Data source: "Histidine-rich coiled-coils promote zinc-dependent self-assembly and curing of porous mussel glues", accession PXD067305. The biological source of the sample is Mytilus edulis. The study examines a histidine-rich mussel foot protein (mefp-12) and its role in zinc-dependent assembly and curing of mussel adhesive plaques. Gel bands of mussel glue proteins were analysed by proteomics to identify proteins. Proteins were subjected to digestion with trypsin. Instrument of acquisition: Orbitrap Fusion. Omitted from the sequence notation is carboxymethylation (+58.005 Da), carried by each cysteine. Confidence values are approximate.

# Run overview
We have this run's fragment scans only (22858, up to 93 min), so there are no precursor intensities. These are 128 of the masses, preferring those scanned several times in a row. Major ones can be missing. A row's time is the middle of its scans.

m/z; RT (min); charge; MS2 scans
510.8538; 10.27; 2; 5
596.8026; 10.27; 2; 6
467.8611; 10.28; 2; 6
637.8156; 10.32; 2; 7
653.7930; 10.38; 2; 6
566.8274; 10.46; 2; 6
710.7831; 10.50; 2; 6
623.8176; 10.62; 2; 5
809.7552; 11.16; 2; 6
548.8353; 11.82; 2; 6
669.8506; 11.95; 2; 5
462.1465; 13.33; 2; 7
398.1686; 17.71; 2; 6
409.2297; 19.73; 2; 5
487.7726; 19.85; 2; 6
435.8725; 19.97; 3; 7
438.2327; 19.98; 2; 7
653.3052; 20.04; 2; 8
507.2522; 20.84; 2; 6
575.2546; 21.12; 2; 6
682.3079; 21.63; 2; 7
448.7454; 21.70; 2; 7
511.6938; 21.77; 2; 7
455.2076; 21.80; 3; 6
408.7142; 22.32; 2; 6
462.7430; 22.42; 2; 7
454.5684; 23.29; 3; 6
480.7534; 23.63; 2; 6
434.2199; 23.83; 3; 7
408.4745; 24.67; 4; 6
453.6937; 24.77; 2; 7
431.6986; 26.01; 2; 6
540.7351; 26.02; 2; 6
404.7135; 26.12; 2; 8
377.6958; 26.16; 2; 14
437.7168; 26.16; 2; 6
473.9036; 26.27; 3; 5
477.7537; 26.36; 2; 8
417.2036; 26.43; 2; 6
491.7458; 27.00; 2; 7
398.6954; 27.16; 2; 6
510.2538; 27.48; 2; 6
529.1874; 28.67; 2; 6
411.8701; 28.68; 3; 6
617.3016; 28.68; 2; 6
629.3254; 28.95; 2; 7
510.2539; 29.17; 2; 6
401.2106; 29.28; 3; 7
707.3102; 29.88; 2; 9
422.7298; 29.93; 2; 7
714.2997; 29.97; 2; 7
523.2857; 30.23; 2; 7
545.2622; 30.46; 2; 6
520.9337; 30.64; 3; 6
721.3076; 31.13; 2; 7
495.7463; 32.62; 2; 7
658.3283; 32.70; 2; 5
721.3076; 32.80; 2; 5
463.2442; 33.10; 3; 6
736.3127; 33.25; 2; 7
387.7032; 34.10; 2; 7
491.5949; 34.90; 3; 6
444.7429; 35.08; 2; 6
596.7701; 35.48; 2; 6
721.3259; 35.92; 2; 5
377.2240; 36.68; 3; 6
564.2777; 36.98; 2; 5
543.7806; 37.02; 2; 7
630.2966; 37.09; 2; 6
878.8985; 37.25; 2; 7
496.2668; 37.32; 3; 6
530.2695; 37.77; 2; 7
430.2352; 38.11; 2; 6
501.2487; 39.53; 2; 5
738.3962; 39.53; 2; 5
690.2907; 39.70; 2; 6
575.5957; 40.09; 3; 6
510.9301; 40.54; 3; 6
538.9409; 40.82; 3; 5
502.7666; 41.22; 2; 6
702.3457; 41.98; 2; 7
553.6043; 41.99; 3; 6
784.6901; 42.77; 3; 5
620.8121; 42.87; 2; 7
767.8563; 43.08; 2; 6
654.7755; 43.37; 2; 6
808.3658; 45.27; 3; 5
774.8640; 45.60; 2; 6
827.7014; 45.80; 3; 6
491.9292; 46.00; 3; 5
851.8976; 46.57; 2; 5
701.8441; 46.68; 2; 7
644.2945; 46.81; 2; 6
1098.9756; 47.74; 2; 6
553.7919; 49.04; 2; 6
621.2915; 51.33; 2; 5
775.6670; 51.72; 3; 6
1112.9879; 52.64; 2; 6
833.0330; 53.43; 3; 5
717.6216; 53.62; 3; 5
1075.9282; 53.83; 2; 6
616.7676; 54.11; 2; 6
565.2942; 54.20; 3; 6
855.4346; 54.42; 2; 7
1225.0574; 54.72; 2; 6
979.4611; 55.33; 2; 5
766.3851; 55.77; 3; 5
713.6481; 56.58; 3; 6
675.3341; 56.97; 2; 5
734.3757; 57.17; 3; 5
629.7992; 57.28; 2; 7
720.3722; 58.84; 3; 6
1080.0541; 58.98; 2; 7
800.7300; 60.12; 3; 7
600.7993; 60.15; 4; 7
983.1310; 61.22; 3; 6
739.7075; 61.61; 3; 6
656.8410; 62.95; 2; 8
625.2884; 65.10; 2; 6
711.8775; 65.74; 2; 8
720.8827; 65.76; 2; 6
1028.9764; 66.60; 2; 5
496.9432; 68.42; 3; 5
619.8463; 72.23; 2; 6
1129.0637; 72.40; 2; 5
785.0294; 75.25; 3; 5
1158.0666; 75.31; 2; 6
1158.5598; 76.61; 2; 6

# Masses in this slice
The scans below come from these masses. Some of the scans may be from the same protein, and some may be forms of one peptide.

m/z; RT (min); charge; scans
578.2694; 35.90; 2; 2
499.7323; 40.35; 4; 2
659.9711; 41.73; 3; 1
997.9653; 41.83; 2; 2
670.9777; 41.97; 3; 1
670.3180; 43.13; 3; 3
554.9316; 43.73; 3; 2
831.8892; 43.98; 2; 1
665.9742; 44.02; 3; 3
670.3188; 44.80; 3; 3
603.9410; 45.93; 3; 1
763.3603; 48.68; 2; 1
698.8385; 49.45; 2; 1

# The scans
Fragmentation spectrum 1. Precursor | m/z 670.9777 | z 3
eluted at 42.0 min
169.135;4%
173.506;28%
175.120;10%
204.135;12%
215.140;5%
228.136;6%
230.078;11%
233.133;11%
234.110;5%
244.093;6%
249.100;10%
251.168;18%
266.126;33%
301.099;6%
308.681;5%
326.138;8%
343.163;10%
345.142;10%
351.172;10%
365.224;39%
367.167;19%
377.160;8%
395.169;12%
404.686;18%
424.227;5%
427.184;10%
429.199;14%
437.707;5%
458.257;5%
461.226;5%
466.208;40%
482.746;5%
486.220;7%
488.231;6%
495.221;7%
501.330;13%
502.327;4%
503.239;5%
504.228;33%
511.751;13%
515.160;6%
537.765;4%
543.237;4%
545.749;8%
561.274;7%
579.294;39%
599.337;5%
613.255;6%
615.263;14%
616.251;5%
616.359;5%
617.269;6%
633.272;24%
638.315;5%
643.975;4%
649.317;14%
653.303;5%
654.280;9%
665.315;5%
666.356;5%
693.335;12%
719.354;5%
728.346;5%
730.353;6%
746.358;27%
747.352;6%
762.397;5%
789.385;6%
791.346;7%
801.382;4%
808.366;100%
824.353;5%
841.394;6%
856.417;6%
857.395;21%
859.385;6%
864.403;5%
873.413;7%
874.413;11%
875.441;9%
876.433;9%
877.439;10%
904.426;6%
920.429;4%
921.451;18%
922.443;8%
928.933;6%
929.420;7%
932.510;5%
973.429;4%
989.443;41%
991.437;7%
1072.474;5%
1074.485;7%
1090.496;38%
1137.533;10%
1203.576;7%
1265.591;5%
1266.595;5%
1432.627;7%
ID: HQEALNDLTDQLEHM(+31.99)GK (90%)
Source protein: Paramyosin (MEDL_24660, A0A8S3RM96)
Annotation: 204.135 (y(2)), 367.167 (y(3)), 504.228 (y(4)), 633.272 (y(5)), 746.358 (y(6)), 874.413 (y(7)), 437.707 (y(7)^2), 989.443 (y(8)), 495.221 (y(8)^2), 1090.496 (y(9)), 545.749 (y(9)^2), 1203.576 (y(10)), 1432.627 (y(12)), 873.413 (y(15)^2), 266.126 (b(2)), 395.169 (b(3)), 466.208 (b(4)), 579.294 (b(5)), 693.335 (b(6)), 808.366 (b(7)), 404.686 (b(7)^2), 921.451 (b(8)), 461.226 (b(8)^2), 511.751 (b(9)^2), 1137.533 (b(10)), 1265.591 (b(11)), 615.263 (y(5)-18), 616.251 (y(5)-17), 728.346 (y(6)-18), 856.417 (y(7)-18), 857.395 (y(7)-17), 429.199 (y(7)-17^2), 486.220 (y(8)-18^2), 1072.474 (y(9)-18), 864.403 (y(15)-18^2), 928.933 (y(16)-17^2), 249.100 (b(2)-17), 377.160 (b(3)-18), 561.274 (b(5)-18), 791.346 (b(7)-17), 904.426 (b(8)-17), 503.239 (b(9)-17^2), 665.315 (p-17^3), 215.140 (internal-LT), 228.136 (internal-LN), 230.078 (internal-ND), 244.093 (internal-DQ), 301.099 (internal-HM(+31.99)), 343.163 (internal-LND), 345.142 (internal-TDQ), 1266.595 (b(11) isotope)

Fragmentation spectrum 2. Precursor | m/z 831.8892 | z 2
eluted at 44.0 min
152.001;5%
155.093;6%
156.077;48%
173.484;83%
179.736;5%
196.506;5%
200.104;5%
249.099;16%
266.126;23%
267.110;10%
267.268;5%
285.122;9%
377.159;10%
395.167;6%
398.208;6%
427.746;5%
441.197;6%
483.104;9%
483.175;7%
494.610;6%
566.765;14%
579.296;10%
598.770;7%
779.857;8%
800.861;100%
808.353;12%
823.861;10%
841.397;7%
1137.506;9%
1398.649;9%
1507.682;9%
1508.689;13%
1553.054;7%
Relative to scan 1, this peptide measures about 348.15 Da lighter. Recurring here: scan 1's b(2), b(3), b(5) and b(7). Shifted by that mass: that scan's y(4) to 156.077 (y(1) here), y(5) to 285.122 (y(2) here), y(6) to 398.208 (y(3) here).
ID: HQEALNDLTDQLEH (99%)
Source protein: Paramyosin (MEDL_24660, A0A8S3RM96)
Annotation: 156.077 (y(1)), 285.122 (y(2)), 398.208 (y(3)), 266.126 (b(2)), 395.167 (b(3)), 579.296 (b(5)), 808.353 (b(7)), 1137.506 (b(10)), 1507.682 (b(13)), 267.110 (y(2)-18), 1508.689 (y(13)-17), 249.099 (b(2)-17), 377.159 (b(3)-18)

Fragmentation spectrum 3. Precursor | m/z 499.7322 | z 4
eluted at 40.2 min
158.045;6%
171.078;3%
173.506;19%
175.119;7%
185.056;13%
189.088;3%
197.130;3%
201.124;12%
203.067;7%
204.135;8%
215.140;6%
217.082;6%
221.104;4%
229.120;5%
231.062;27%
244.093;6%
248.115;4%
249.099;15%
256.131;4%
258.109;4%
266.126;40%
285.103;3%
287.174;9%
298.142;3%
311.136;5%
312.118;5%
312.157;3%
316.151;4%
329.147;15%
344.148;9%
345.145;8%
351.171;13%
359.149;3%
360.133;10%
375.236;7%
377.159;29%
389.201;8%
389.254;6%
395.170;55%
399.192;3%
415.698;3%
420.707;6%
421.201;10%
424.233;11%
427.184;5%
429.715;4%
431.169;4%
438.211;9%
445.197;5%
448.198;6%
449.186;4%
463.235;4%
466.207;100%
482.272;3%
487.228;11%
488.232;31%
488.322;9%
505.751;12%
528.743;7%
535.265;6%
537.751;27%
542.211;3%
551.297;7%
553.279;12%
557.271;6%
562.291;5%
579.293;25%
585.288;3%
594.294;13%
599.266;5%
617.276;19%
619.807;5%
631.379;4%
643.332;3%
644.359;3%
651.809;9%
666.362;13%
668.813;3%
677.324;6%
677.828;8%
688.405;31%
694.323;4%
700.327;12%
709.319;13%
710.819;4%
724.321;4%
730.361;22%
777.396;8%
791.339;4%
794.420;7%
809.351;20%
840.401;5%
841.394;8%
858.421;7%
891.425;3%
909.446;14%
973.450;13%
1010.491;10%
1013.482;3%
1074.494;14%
Compared with scan 1, the neutral mass is about 15.01 Da lighter. Recurring here: scan 1's b(2), b(3), b(4), b(5) and y(2).
ID: HQEALN(+0.98)DLTDQLEHM(+15.99)GK (99%)
Source protein: Paramyosin (MEDL_24660, A0A8S3RM96)
Annotation: 204.135 (y(2)), 351.171 (y(3)), 488.232 (y(4)), 617.276 (y(5)), 730.361 (y(6)), 858.421 (y(7)), 429.715 (y(7)^2), 973.450 (y(8)), 487.228 (y(8)^2), 1074.494 (y(9)), 537.751 (y(9)^2), 594.294 (y(10)^2), 651.809 (y(11)^2), 709.319 (y(12)^2), 266.126 (b(2)), 395.170 (b(3)), 466.207 (b(4)), 579.293 (b(5)), 694.323 (b(6)), 809.351 (b(7)), 287.174 (y(3)-64), 424.233 (y(4)-64), 553.279 (y(5)-64), 599.266 (y(5)-18), 666.362 (y(6)-64), 794.420 (y(7)-64), 840.401 (y(7)-18), 841.394 (y(7)-17), 420.707 (y(7)-18^2), 421.201 (y(7)-17^2), 909.446 (y(8)-64), 1010.491 (y(9)-64), 505.751 (y(9)-64^2), 528.743 (y(9)-18^2), 562.291 (y(10)-64^2), 585.288 (y(10)-18^2), 619.807 (y(11)-64^2), 677.324 (y(12)-64^2), 248.115 (b(2)-18), 249.099 (b(2)-17), 377.159 (b(3)-18), 448.198 (b(4)-18), 791.339 (b(7)-18), 438.211 (a(4)), 551.297 (a(5)), 189.088 (internal-TD-28), 197.130 (internal-LT-18), 201.124 (internal-LN(+0.98)-28), 203.067 (internal-N(+0.98)D-28), 215.140 (internal-LT), 217.082 (internal-TD), 229.120 (internal-LN(+0.98)), 231.062 (internal-N(+0.98)D), 244.093 (internal-DQ), 258.109 (internal-QE), 285.103 (internal-HM(+15.99)), 311.136 (internal-QEA-18), 329.147 (internal-QEA), 344.148 (internal-LN(+0.98)D), 345.145 (internal-TDQ), 445.197 (internal-N(+0.98)DLT), 677.828 (y(12)-64^2 isotope)

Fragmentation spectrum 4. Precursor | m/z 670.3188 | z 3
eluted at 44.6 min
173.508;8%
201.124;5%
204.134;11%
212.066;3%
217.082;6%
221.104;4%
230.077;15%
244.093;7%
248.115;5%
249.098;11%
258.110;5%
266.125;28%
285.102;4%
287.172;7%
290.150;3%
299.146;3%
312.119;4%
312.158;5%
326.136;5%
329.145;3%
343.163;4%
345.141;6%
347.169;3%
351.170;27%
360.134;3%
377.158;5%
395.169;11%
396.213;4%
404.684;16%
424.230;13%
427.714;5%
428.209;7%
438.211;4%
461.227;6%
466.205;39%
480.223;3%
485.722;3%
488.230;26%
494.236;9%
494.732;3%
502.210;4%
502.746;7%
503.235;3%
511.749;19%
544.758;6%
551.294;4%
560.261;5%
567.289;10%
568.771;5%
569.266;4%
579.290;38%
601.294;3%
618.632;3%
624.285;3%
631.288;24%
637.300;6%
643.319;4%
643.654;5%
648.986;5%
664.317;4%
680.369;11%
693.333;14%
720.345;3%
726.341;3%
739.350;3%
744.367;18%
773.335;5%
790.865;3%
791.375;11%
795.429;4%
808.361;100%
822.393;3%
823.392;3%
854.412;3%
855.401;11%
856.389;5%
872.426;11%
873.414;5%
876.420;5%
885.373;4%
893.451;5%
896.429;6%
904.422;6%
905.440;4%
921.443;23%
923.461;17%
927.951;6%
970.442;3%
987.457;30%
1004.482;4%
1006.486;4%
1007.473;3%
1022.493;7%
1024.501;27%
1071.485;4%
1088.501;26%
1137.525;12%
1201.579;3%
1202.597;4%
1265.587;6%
Against scan 3, this peptide measures about 13.03 Da heavier. Recurring here: that scan's b(2), b(3), b(4), b(5), y(2), y(3) and y(4).
ID: HQEALNDLTDQLE(+14.02)HM(+15.99)GK (90%)
Source protein: Paramyosin (MEDL_24660, A0A8S3RM96)
Annotation: 204.134 (y(2)), 351.170 (y(3)), 488.230 (y(4)), 631.288 (y(5)), 744.367 (y(6)), 872.426 (y(7)), 987.457 (y(8)), 494.236 (y(8)^2), 1088.501 (y(9)), 544.758 (y(9)^2), 1201.579 (y(10)), 601.294 (y(10)^2), 266.125 (b(2)), 395.169 (b(3)), 466.205 (b(4)), 579.290 (b(5)), 290.150 (b(5)^2), 693.333 (b(6)), 347.169 (b(6)^2), 808.361 (b(7)), 404.684 (b(7)^2), 921.443 (b(8)), 461.227 (b(8)^2), 1022.493 (b(9)), 511.749 (b(9)^2), 1137.525 (b(10)), 569.266 (b(10)^2), 1265.587 (b(11)), 287.172 (y(3)-64), 424.230 (y(4)-64), 567.289 (y(5)-64), 680.369 (y(6)-64), 854.412 (y(7)-18), 855.401 (y(7)-17), 427.714 (y(7)-18^2), 428.209 (y(7)-17^2), 923.461 (y(8)-64), 970.442 (y(8)-17), 485.722 (y(8)-17^2), 1024.501 (y(9)-64), 1071.485 (y(9)-17), 248.115 (b(2)-18), 249.098 (b(2)-17), 377.158 (b(3)-18), 904.422 (b(8)-17), 1004.482 (b(9)-18), 502.746 (b(9)-18^2), 503.235 (b(9)-17^2), 560.261 (b(10)-18^2), 624.285 (b(11)-18^2), 438.211 (a(4)), 551.294 (a(5)), 893.451 (a(8)), 648.986 (p-64^3), 664.317 (p-18^3), 217.082 (internal-TD), 230.077 (internal-ND), 244.093 (internal-DQ), 258.110 (internal-QE), 285.102 (internal-HM(+15.99)), 329.145 (internal-QEA), 343.163 (internal-LND), 345.141 (internal-TDQ)

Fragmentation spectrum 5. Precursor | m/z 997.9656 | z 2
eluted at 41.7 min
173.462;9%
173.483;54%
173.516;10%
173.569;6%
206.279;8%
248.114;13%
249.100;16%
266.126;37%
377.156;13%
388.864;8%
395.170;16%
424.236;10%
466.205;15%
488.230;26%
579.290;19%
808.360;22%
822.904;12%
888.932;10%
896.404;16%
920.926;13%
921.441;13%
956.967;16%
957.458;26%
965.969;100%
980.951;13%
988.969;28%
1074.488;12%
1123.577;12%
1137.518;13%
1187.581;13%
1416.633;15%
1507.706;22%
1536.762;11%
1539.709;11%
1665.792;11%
Relative to scan 3, the neutral mass is about 0.98 Da lighter. The peaks in common include that scan's b(2), b(3), b(4), b(5), y(4) and y(9). Shifted by that mass: scan 3's b(7) to 808.360.
ID: HQEALNDLTDQLEHM(+15.99)GK (98%)
Source protein: Paramyosin (MEDL_24660, A0A8S3RM96)
Annotation: 488.230 (y(4)), 1074.488 (y(9)), 1187.581 (y(10)), 1416.633 (y(12)), 266.126 (b(2)), 395.170 (b(3)), 466.205 (b(4)), 579.290 (b(5)), 808.360 (b(7)), 921.441 (b(8)), 1137.518 (b(10)), 1507.706 (b(13)), 896.404 (b(15)^2), 1123.577 (y(10)-64), 1536.762 (y(14)-64), 920.926 (y(16)-17^2), 248.114 (b(2)-18), 249.100 (b(2)-17), 377.156 (b(3)-18), 965.969 (p-64^2), 988.969 (p-18^2)

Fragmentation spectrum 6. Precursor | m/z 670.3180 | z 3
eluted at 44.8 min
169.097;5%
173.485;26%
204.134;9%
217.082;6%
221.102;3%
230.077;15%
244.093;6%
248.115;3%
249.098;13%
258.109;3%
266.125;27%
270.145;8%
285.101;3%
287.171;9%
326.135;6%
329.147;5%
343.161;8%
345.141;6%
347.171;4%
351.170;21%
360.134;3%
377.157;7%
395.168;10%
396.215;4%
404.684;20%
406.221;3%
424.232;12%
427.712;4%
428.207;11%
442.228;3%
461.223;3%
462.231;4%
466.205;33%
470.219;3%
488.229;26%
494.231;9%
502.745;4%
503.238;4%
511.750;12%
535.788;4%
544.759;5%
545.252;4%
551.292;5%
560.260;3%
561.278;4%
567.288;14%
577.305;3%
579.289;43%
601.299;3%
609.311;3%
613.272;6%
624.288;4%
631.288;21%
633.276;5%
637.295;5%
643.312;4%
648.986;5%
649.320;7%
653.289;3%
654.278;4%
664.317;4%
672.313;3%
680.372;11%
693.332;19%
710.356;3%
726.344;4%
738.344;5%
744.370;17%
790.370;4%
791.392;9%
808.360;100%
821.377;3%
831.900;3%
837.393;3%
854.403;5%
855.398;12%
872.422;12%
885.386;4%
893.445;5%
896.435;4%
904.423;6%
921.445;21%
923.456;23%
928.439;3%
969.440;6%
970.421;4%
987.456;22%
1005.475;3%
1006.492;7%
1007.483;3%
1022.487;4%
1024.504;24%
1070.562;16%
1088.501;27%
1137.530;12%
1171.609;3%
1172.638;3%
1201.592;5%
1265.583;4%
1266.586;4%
The same precursor as scan 4 and at about the same time. Shared peaks include scan 4's y(5), y(6), y(8), y(8)^2, y(9), y(9)^2, y(10) and y(10)^2.
ID: HQEALNDLTDQLE(+14.02)HM(+15.99)GK (90%)
Source protein: Paramyosin (MEDL_24660, A0A8S3RM96)
Annotation: 204.134 (y(2)), 351.170 (y(3)), 488.229 (y(4)), 631.288 (y(5)), 744.370 (y(6)), 987.456 (y(8)), 494.231 (y(8)^2), 1088.501 (y(9)), 544.759 (y(9)^2), 1201.592 (y(10)), 601.299 (y(10)^2), 266.125 (b(2)), 395.168 (b(3)), 466.205 (b(4)), 579.289 (b(5)), 693.332 (b(6)), 347.171 (b(6)^2), 808.360 (b(7)), 404.684 (b(7)^2), 921.445 (b(8)), 461.223 (b(8)^2), 1022.487 (b(9)), 511.750 (b(9)^2), 1137.530 (b(10)), 1265.583 (b(11)), 287.171 (y(3)-64), 424.232 (y(4)-64), 470.219 (y(4)-18), 567.288 (y(5)-64), 613.272 (y(5)-18), 680.372 (y(6)-64), 855.398 (y(7)-17), 427.712 (y(7)-18^2), 428.207 (y(7)-17^2), 923.456 (y(8)-64), 969.440 (y(8)-18), 462.231 (y(8)-64^2), 1024.504 (y(9)-64), 248.115 (b(2)-18), 249.098 (b(2)-17), 377.157 (b(3)-18), 561.278 (b(5)-18), 904.423 (b(8)-17), 502.745 (b(9)-18^2), 503.238 (b(9)-17^2), 560.260 (b(10)-18^2), 624.288 (b(11)-18^2), 821.377 (b(14)-17^2), 551.292 (a(5)), 893.445 (a(8)), 648.986 (p-64^3), 664.317 (p-18^3), 217.082 (internal-TD), 230.077 (internal-ND), 244.093 (internal-DQ), 258.109 (internal-QE), 285.101 (internal-HM(+15.99)), 329.147 (internal-QEA), 343.161 (internal-LND), 345.141 (internal-TDQ), 442.228 (internal-QEAL), 649.320 (p-64^3 isotope), 1266.586 (b(11) isotope)

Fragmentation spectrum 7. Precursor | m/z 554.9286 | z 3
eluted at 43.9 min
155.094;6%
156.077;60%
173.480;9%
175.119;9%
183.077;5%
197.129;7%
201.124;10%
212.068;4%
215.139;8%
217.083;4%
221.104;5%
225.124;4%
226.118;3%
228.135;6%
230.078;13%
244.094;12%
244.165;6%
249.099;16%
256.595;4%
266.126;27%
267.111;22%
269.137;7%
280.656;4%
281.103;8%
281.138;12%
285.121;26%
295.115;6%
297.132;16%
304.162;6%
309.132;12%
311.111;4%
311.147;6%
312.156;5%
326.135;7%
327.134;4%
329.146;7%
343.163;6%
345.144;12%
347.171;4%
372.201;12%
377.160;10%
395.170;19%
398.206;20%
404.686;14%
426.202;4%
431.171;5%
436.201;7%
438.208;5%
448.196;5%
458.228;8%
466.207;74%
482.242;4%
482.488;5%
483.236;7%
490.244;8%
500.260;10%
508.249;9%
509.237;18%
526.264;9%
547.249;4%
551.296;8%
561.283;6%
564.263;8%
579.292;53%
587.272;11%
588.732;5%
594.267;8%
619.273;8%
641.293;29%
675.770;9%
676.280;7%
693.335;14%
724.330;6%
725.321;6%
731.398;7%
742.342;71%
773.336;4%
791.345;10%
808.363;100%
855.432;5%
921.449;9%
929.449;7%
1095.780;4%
The same neutral mass as scan 2, in a different charge state and at about the same time. Shared peaks include that scan's b(2), b(3), b(5), b(7), y(1), y(2) and y(3).
ID: HQEALNDLTDQLEH (99%)
Source protein: Paramyosin (MEDL_24660, A0A8S3RM96)
Annotation: 156.077 (y(1)), 285.121 (y(2)), 398.206 (y(3)), 526.264 (y(4)), 641.293 (y(5)), 742.342 (y(6)), 855.432 (y(7)), 266.126 (b(2)), 395.170 (b(3)), 466.207 (b(4)), 579.292 (b(5)), 693.335 (b(6)), 347.171 (b(6)^2), 808.363 (b(7)), 404.686 (b(7)^2), 921.449 (b(8)), 267.111 (y(2)-18), 509.237 (y(4)-17), 724.330 (y(6)-18), 725.321 (y(6)-17), 249.099 (b(2)-17), 377.160 (b(3)-18), 448.196 (b(4)-18), 561.283 (b(5)-18), 551.296 (a(5)), 197.129 (internal-LT-18), 215.139 (internal-LT), 217.083 (internal-TD), 228.135 (internal-LN), 230.078 (internal-ND), 244.094 (internal-DQ), 327.134 (internal-TDQ-18), 329.146 (internal-QEA), 343.163 (internal-LND), 345.144 (internal-TDQ), 458.228 (internal-LTDQ)

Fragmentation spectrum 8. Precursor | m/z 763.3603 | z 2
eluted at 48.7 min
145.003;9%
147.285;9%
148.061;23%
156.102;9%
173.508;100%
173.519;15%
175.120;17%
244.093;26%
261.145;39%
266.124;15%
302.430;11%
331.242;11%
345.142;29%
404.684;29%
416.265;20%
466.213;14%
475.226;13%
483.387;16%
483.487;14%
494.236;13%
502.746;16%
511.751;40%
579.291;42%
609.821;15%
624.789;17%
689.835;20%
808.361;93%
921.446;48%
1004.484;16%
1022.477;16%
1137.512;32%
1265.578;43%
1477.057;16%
Against scan 2, the neutral mass is about 137.06 Da lighter. The peaks in common include that scan's b(2), b(5), b(7) and b(10). Moved by the same mass: that scan's y(2) to 148.061 (y(1) here), y(3) to 261.145 (y(2) here).
ID: HQEALNDLTDQLE (99%)
Source protein: Paramyosin (MEDL_24660, A0A8S3RM96)
Annotation: 148.061 (y(1)), 261.145 (y(2)), 266.124 (b(2)), 579.291 (b(5)), 808.361 (b(7)), 404.684 (b(7)^2), 921.446 (b(8)), 511.751 (b(9)^2), 1137.512 (b(10)), 1265.578 (b(11)), 689.835 (b(12)^2), 1004.484 (b(9)-18), 502.746 (b(9)-18^2), 244.093 (internal-DQ), 345.142 (internal-TDQ)

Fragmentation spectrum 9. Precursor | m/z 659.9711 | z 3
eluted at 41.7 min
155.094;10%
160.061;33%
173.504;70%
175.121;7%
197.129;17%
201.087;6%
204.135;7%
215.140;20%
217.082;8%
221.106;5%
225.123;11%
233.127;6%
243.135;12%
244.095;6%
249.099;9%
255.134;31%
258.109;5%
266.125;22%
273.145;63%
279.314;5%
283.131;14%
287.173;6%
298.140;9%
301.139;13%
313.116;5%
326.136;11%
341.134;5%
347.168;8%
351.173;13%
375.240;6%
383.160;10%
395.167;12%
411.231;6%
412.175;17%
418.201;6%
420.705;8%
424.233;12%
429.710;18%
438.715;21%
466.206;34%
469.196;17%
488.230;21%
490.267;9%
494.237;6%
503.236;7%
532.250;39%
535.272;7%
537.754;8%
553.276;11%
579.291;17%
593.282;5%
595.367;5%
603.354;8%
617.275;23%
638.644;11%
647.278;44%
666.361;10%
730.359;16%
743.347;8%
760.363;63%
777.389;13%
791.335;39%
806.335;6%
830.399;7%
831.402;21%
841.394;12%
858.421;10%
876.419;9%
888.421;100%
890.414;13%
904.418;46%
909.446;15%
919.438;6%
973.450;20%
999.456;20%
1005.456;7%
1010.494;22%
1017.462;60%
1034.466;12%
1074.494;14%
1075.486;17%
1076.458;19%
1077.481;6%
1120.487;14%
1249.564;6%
Compared with scan 5, the neutral mass is about 17.03 Da lighter. The peaks in common include that scan's b(2), b(3), b(4), b(5), y(4) and y(9). Moved by the same mass: scan 5's b(7) to 791.335, b(8) to 904.418, b(10) to 1120.487.
ID: HQEALN(-17.03)DLTDQLEHM(+15.99)GK (70%)
Source protein: Paramyosin (MEDL_24660, A0A8S3RM96), if the peptide is right
Annotation: 204.135 (y(2)), 351.173 (y(3)), 488.230 (y(4)), 617.275 (y(5)), 730.359 (y(6)), 858.421 (y(7)), 429.710 (y(7)^2), 973.450 (y(8)), 1074.494 (y(9)), 537.754 (y(9)^2), 266.125 (b(2)), 395.167 (b(3)), 466.206 (b(4)), 579.291 (b(5)), 791.335 (b(7)), 904.418 (b(8)), 1005.456 (b(9)), 503.236 (b(9)^2), 1120.487 (b(10)), 287.173 (y(3)-64), 424.233 (y(4)-64), 553.276 (y(5)-64), 666.361 (y(6)-64), 841.394 (y(7)-17), 420.705 (y(7)-18^2), 909.446 (y(8)-64), 1010.494 (y(9)-64), 249.099 (b(2)-17), 494.237 (b(9)-18^2), 876.419 (a(8)), 638.644 (p-64^3), 326.136 (internal-LN(-17.03)D)

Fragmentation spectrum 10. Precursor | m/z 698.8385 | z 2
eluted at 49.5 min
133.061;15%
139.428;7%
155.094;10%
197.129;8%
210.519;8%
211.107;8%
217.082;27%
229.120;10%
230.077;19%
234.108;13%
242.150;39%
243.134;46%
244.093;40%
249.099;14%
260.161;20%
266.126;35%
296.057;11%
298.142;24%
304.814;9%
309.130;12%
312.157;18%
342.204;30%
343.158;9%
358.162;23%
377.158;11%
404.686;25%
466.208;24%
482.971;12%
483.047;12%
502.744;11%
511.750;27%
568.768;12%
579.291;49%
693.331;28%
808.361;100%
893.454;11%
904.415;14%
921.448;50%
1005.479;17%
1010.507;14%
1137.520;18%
Relative to scan 8, the neutral mass is about 129.04 Da lighter. Recurring here: scan 8's b(2), b(5), b(7), b(7)^2, b(8), b(9)^2 and b(10).
ID: HQEALNDLTDQL (99%)
Source protein: Paramyosin (MEDL_24660, A0A8S3RM96)
Annotation: 260.161 (y(2)), 266.126 (b(2)), 466.208 (b(4)), 579.291 (b(5)), 693.331 (b(6)), 808.361 (b(7)), 404.686 (b(7)^2), 921.448 (b(8)), 511.750 (b(9)^2), 1137.520 (b(10)), 242.150 (y(2)-18), 243.134 (y(2)-17), 358.162 (y(3)-17), 249.099 (b(2)-17), 377.158 (b(3)-18), 904.415 (b(8)-17), 502.744 (b(9)-18^2), 893.454 (a(8)), 217.082 (internal-TD), 229.120 (internal-DL), 230.077 (internal-ND), 244.093 (internal-DQ)

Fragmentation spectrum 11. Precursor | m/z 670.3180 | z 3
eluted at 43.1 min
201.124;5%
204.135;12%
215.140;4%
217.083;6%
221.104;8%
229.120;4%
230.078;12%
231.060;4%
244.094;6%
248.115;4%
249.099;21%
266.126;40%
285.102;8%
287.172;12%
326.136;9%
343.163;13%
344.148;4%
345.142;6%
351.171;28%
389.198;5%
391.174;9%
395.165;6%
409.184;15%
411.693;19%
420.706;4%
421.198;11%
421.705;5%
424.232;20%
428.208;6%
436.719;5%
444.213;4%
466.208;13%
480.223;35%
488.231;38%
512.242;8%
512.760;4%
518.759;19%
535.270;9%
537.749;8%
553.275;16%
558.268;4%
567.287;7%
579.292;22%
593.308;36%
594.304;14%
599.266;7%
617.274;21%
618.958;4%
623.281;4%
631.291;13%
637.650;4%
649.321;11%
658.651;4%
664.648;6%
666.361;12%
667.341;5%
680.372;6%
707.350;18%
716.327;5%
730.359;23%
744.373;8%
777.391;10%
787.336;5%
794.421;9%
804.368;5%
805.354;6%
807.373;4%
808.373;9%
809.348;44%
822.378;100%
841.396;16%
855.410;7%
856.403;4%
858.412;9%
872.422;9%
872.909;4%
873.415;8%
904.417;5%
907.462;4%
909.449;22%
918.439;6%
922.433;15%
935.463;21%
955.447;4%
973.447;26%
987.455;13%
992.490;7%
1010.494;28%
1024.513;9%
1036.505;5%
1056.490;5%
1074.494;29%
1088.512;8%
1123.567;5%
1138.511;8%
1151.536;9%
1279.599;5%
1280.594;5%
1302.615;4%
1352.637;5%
Same precursor as scan 6, but 2 min earlier. A modification may sit on another residue here, which would move the fragments between the two sites. Recurring here: scan 6's b(2), y(2), y(3) and y(4).
ID: HQE(+14.02)ALNDLTDQLEHM(+15.99)GK (90%)
Source protein: Paramyosin (MEDL_24660, A0A8S3RM96)
Annotation: 204.135 (y(2)), 351.171 (y(3)), 488.231 (y(4)), 617.274 (y(5)), 730.359 (y(6)), 858.412 (y(7)), 973.447 (y(8)), 1074.494 (y(9)), 537.749 (y(9)^2), 1302.615 (y(11)), 872.422 (y(15)^2), 266.126 (b(2)), 409.184 (b(3)), 480.223 (b(4)), 593.308 (b(5)), 707.350 (b(6)), 822.378 (b(7)), 411.693 (b(7)^2), 935.463 (b(8)), 1036.505 (b(9)), 518.759 (b(9)^2), 1151.536 (b(10)), 1279.599 (b(11)), 287.172 (y(3)-64), 424.232 (y(4)-64), 553.275 (y(5)-64), 599.266 (y(5)-18), 666.361 (y(6)-64), 794.421 (y(7)-64), 841.396 (y(7)-17), 420.706 (y(7)-18^2), 421.198 (y(7)-17^2), 909.449 (y(8)-64), 1010.494 (y(9)-64), 1056.490 (y(9)-18), 248.115 (b(2)-18), 249.099 (b(2)-17), 391.174 (b(3)-18), 804.368 (b(7)-18), 805.354 (b(7)-17), 918.439 (b(8)-17), 631.291 (b(11)-18^2), 907.462 (a(8)), 664.648 (p-17^3), 201.124 (internal-DL-28), 215.140 (internal-LT), 217.083 (internal-TD), 229.120 (internal-DL), 230.078 (internal-ND), 244.094 (internal-DQ), 285.102 (internal-HM(+15.99)), 343.163 (internal-QE(+14.02)A), 345.142 (internal-TDQ), 444.213 (internal-NDLT), 1280.594 (b(11) isotope)

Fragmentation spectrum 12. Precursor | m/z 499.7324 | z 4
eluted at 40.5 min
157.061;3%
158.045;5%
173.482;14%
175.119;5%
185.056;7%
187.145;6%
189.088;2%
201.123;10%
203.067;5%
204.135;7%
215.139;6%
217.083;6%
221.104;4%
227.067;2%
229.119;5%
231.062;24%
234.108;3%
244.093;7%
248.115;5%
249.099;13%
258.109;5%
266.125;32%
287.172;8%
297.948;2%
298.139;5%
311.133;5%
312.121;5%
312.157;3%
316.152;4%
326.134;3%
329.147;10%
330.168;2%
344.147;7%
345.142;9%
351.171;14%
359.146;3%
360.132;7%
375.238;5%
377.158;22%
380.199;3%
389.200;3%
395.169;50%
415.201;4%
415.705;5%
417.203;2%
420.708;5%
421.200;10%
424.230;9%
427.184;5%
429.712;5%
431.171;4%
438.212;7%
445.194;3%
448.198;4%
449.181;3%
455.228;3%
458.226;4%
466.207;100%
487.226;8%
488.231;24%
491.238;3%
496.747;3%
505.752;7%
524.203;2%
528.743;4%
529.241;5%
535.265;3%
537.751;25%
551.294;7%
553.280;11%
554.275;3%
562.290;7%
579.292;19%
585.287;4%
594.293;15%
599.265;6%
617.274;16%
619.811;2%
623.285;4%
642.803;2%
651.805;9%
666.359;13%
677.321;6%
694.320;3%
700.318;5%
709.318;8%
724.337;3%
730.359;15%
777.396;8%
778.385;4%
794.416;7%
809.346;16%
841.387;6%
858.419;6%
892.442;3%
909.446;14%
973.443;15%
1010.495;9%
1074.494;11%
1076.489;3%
The same precursor as scan 3 and at about the same time. The peaks in common include scan 3's y(7)^2, y(8), y(8)^2, y(9), y(9)^2, y(10)^2, y(11)^2 and y(12)^2.
ID: HQEALN(+0.98)DLTDQLEHM(+15.99)GK (99%)
Source protein: Paramyosin (MEDL_24660, A0A8S3RM96)
Annotation: 204.135 (y(2)), 351.171 (y(3)), 488.231 (y(4)), 617.274 (y(5)), 730.359 (y(6)), 858.419 (y(7)), 429.712 (y(7)^2), 973.443 (y(8)), 487.226 (y(8)^2), 1074.494 (y(9)), 537.751 (y(9)^2), 594.293 (y(10)^2), 651.805 (y(11)^2), 709.318 (y(12)^2), 266.125 (b(2)), 395.169 (b(3)), 466.207 (b(4)), 579.292 (b(5)), 694.320 (b(6)), 809.346 (b(7)), 287.172 (y(3)-64), 424.230 (y(4)-64), 599.265 (y(5)-18), 666.359 (y(6)-64), 794.416 (y(7)-64), 841.387 (y(7)-17), 420.708 (y(7)-18^2), 421.200 (y(7)-17^2), 909.446 (y(8)-64), 455.228 (y(8)-64^2), 1010.495 (y(9)-64), 505.752 (y(9)-64^2), 528.743 (y(9)-18^2), 529.241 (y(9)-17^2), 562.290 (y(10)-64^2), 585.287 (y(10)-18^2), 619.811 (y(11)-64^2), 642.803 (y(11)-18^2), 677.321 (y(12)-64^2), 700.318 (y(12)-18^2), 248.115 (b(2)-18), 249.099 (b(2)-17), 377.158 (b(3)-18), 448.198 (b(4)-18), 449.181 (b(4)-17), 438.212 (a(4)), 551.294 (a(5)), 187.145 (internal-LT-28), 189.088 (internal-TD-28), 201.123 (internal-LN(+0.98)-28), 203.067 (internal-N(+0.98)D-28), 215.139 (internal-LT), 217.083 (internal-TD), 229.119 (internal-LN(+0.98)), 231.062 (internal-N(+0.98)D), 244.093 (internal-DQ), 258.109 (internal-QE), 312.157 (internal-DLT-18), 329.147 (internal-QEA), 330.168 (internal-DLT), 344.147 (internal-LN(+0.98)D), 345.142 (internal-TDQ), 445.194 (internal-N(+0.98)DLT), 458.226 (internal-LTDQ)

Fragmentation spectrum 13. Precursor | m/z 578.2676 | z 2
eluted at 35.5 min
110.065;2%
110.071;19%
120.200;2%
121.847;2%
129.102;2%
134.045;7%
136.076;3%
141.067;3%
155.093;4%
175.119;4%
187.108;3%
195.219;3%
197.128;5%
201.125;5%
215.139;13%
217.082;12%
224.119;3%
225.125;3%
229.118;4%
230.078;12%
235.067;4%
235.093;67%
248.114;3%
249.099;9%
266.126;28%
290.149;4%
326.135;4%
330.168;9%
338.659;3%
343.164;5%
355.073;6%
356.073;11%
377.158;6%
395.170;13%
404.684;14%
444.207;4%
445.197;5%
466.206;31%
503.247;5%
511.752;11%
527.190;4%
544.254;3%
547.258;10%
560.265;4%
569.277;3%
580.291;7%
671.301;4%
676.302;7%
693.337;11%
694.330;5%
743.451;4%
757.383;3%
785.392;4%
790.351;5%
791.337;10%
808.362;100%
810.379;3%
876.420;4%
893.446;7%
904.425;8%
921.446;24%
Compared with scan 10, the neutral mass is about 241.14 Da lighter. Recurring here: scan 10's b(2), b(4), b(6), b(7), b(7)^2, b(8) and b(9)^2.
ID: HQEALNDLTD (99%)
Source protein: Paramyosin (MEDL_24660, A0A8S3RM96)
Annotation: 134.045 (y(1)), 235.093 (y(2)), 266.126 (b(2)), 395.170 (b(3)), 466.206 (b(4)), 290.149 (b(5)^2), 693.337 (b(6)), 808.362 (b(7)), 404.684 (b(7)^2), 921.446 (b(8)), 511.752 (b(9)^2), 217.082 (y(2)-18), 330.168 (y(3)-18), 445.197 (y(4)-18), 248.114 (b(2)-18), 249.099 (b(2)-17), 377.158 (b(3)-18), 676.302 (b(6)-17), 338.659 (b(6)-17^2), 790.351 (b(7)-18), 791.337 (b(7)-17), 904.425 (b(8)-17), 893.446 (a(8)), 197.128 (internal-LT-18), 201.125 (internal-DL-28), 215.139 (internal-LT), 229.118 (internal-DL), 230.078 (internal-ND), 343.164 (internal-LND), 444.207 (internal-NDLT), 110.071 (imm H)

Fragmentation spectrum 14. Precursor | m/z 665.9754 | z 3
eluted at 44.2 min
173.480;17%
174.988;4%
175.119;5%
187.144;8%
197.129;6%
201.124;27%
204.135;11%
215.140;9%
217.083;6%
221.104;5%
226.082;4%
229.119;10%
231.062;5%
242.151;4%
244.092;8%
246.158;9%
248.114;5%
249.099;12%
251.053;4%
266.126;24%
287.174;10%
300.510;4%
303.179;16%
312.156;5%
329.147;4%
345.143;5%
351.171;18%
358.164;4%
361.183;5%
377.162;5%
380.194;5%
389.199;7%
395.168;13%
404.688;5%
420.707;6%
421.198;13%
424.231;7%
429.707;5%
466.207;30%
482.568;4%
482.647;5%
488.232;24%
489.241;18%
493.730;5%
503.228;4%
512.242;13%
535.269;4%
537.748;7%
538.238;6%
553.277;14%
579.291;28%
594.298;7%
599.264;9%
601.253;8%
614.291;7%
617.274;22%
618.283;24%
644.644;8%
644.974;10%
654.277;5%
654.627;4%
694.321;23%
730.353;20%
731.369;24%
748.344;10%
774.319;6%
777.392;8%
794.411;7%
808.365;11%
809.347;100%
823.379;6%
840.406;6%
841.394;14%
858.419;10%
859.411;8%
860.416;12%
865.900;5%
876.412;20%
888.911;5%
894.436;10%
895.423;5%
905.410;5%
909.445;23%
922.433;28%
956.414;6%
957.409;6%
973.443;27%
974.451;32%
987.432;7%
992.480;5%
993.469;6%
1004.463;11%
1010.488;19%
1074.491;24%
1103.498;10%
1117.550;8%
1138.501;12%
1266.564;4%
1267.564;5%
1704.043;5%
The same neutral mass as scan 12, in a different charge state, but 4 min later. Shared peaks include scan 12's y(5), y(6), y(7), y(7)^2, y(8), y(9), y(9)^2 and y(10)^2.
ID: HQEALN(+0.98)DLTDQLEHM(+15.99)GK (99%)
Source protein: Paramyosin (MEDL_24660, A0A8S3RM96)
Annotation: 204.135 (y(2)), 351.171 (y(3)), 488.232 (y(4)), 617.274 (y(5)), 730.353 (y(6)), 858.419 (y(7)), 429.707 (y(7)^2), 973.443 (y(8)), 1074.491 (y(9)), 537.748 (y(9)^2), 594.298 (y(10)^2), 865.900 (y(15)^2), 266.126 (b(2)), 395.168 (b(3)), 466.207 (b(4)), 579.291 (b(5)), 694.321 (b(6)), 809.347 (b(7)), 922.433 (b(8)), 512.242 (b(9)^2), 1138.501 (b(10)), 1266.564 (b(11)), 823.379 (b(14)^2), 287.174 (y(3)-64), 424.231 (y(4)-64), 553.277 (y(5)-64), 599.264 (y(5)-18), 840.406 (y(7)-18), 841.394 (y(7)-17), 420.707 (y(7)-18^2), 421.198 (y(7)-17^2), 909.445 (y(8)-64), 956.414 (y(8)-17), 1010.488 (y(9)-64), 248.114 (b(2)-18), 249.099 (b(2)-17), 377.162 (b(3)-18), 905.410 (b(8)-17), 894.436 (a(8)), 644.644 (p-64^3), 187.144 (internal-LT-28), 197.129 (internal-LT-18), 201.124 (internal-LN(+0.98)-28), 215.140 (internal-LT), 217.083 (internal-TD), 229.119 (internal-LN(+0.98)), 231.062 (internal-N(+0.98)D), 242.151 (internal-QL), 244.092 (internal-DQ), 329.147 (internal-QEA), 345.143 (internal-TDQ), 380.194 (internal-LEH), 644.974 (p-64^3 isotope), 957.409 (y(8)-17 isotope), 974.451 (y(8) isotope), 1267.564 (b(11) isotope)

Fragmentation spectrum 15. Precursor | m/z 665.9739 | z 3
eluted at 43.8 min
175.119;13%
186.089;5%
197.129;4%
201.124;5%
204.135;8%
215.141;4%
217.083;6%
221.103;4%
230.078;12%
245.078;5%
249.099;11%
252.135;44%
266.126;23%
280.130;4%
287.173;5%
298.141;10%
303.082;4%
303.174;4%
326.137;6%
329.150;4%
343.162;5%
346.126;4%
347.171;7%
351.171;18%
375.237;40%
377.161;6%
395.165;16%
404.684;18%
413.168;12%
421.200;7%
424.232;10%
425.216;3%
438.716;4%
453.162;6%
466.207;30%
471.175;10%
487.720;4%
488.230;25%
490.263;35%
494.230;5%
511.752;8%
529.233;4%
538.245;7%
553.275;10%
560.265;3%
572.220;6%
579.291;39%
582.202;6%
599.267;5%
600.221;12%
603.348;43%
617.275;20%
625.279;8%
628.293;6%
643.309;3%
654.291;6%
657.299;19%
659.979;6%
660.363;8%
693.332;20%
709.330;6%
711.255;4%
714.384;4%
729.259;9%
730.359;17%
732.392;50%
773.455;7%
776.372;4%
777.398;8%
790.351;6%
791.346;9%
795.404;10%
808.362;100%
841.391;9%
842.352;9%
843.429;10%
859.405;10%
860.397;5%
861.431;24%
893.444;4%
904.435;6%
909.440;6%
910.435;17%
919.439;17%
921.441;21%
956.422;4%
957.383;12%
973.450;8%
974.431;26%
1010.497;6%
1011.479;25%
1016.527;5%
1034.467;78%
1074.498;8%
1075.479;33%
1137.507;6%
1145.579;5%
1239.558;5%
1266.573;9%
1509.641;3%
The same neutral mass as scan 3, in a different charge state, but 4 min later. A modification may sit on another residue here, which would move the fragments between the two sites. Recurring here: scan 3's b(3), b(4), b(5), y(2), y(3), y(4), y(5) and y(6).
ID: HQEALNDLTDQ(+0.98)LEHM(+15.99)GK (99%)
Source protein: Paramyosin (MEDL_24660, A0A8S3RM96)
Annotation: 204.135 (y(2)), 351.171 (y(3)), 488.230 (y(4)), 617.275 (y(5)), 730.359 (y(6)), 859.405 (y(7)), 974.431 (y(8)), 487.720 (y(8)^2), 1075.479 (y(9)), 538.245 (y(9)^2), 266.126 (b(2)), 395.165 (b(3)), 466.207 (b(4)), 579.291 (b(5)), 693.332 (b(6)), 347.171 (b(6)^2), 808.362 (b(7)), 404.684 (b(7)^2), 921.441 (b(8)), 511.752 (b(9)^2), 1137.507 (b(10)), 1266.573 (b(11)), 287.173 (y(3)-64), 424.232 (y(4)-64), 553.275 (y(5)-64), 599.267 (y(5)-18), 795.404 (y(7)-64), 841.391 (y(7)-18), 421.200 (y(7)-18^2), 910.435 (y(8)-64), 956.422 (y(8)-18), 1011.479 (y(9)-64), 529.233 (y(9)-18^2), 249.099 (b(2)-17), 377.161 (b(3)-18), 790.351 (b(7)-18), 560.265 (b(10)-18^2), 625.279 (b(11)-17^2), 659.979 (p-18^3), 197.129 (internal-LT-18), 215.141 (internal-LT), 217.083 (internal-TD), 230.078 (internal-ND), 245.078 (internal-DQ(+0.98)), 329.150 (internal-QEA), 343.162 (internal-LND), 346.126 (internal-TDQ(+0.98))

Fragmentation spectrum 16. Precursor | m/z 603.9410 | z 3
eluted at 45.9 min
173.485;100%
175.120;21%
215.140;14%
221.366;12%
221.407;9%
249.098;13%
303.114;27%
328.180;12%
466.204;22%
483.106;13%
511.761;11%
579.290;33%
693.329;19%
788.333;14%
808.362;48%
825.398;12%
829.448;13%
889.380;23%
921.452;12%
Relative to scan 5, the neutral mass is about 185.12 Da lighter. The peaks in common include that scan's b(4), b(5), b(7) and b(8). Shifted by that mass: that scan's y(4) to 303.114 (y(2) here), y(9) to 889.380 (y(7) here).
ID: HQEALNDLTDQLEHM(+15.99) (98%)
Source protein: Paramyosin (MEDL_24660, A0A8S3RM96)
Annotation: 303.114 (y(2)), 788.333 (y(6)), 889.380 (y(7)), 466.204 (b(4)), 579.290 (b(5)), 693.329 (b(6)), 808.362 (b(7)), 921.452 (b(8)), 511.761 (b(9)^2), 249.098 (b(2)-17), 215.140 (internal-LT)

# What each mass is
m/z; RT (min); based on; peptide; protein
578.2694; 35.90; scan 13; HQEALNDLTD; Paramyosin (A0A8S3RM96)
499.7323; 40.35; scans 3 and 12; HQEALN(+0.98)DLTDQLEHM(+15.99)GK; Paramyosin (A0A8S3RM96)
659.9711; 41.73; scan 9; HQEALN(-17.03)DLTDQLEHM(+15.99)GK (uncertain); Paramyosin (A0A8S3RM96), if the peptide is right
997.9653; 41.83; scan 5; HQEALNDLTDQLEHM(+15.99)GK; Paramyosin (A0A8S3RM96)
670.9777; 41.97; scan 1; HQEALNDLTDQLEHM(+31.99)GK; Paramyosin (A0A8S3RM96)
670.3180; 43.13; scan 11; HQE(+14.02)ALNDLTDQLEHM(+15.99)GK; Paramyosin (A0A8S3RM96)
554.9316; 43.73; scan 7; HQEALNDLTDQLEH; Paramyosin (A0A8S3RM96)
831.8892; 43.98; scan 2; HQEALNDLTDQLEH; Paramyosin (A0A8S3RM96)
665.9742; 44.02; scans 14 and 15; HQEALNDLTDQ(+0.98)LEHM(+15.99)GK; Paramyosin (A0A8S3RM96)
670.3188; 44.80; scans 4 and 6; HQEALNDLTDQLE(+14.02)HM(+15.99)GK; Paramyosin (A0A8S3RM96)
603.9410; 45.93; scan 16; HQEALNDLTDQLEHM(+15.99); Paramyosin (A0A8S3RM96)
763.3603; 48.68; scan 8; HQEALNDLTDQLE; Paramyosin (A0A8S3RM96)
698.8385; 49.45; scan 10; HQEALNDLTDQL; Paramyosin (A0A8S3RM96)

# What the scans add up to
- Scans 1, 2, 3, 4, 5, 6, 7, 8, 10, 11, 12, 13, 14, 15 and 16: 6 peptides of Paramyosin (MEDL_24660, A0A8S3RM96). These scans cover residues 122-138 of its 869 residues. Scan 9 may belong here too.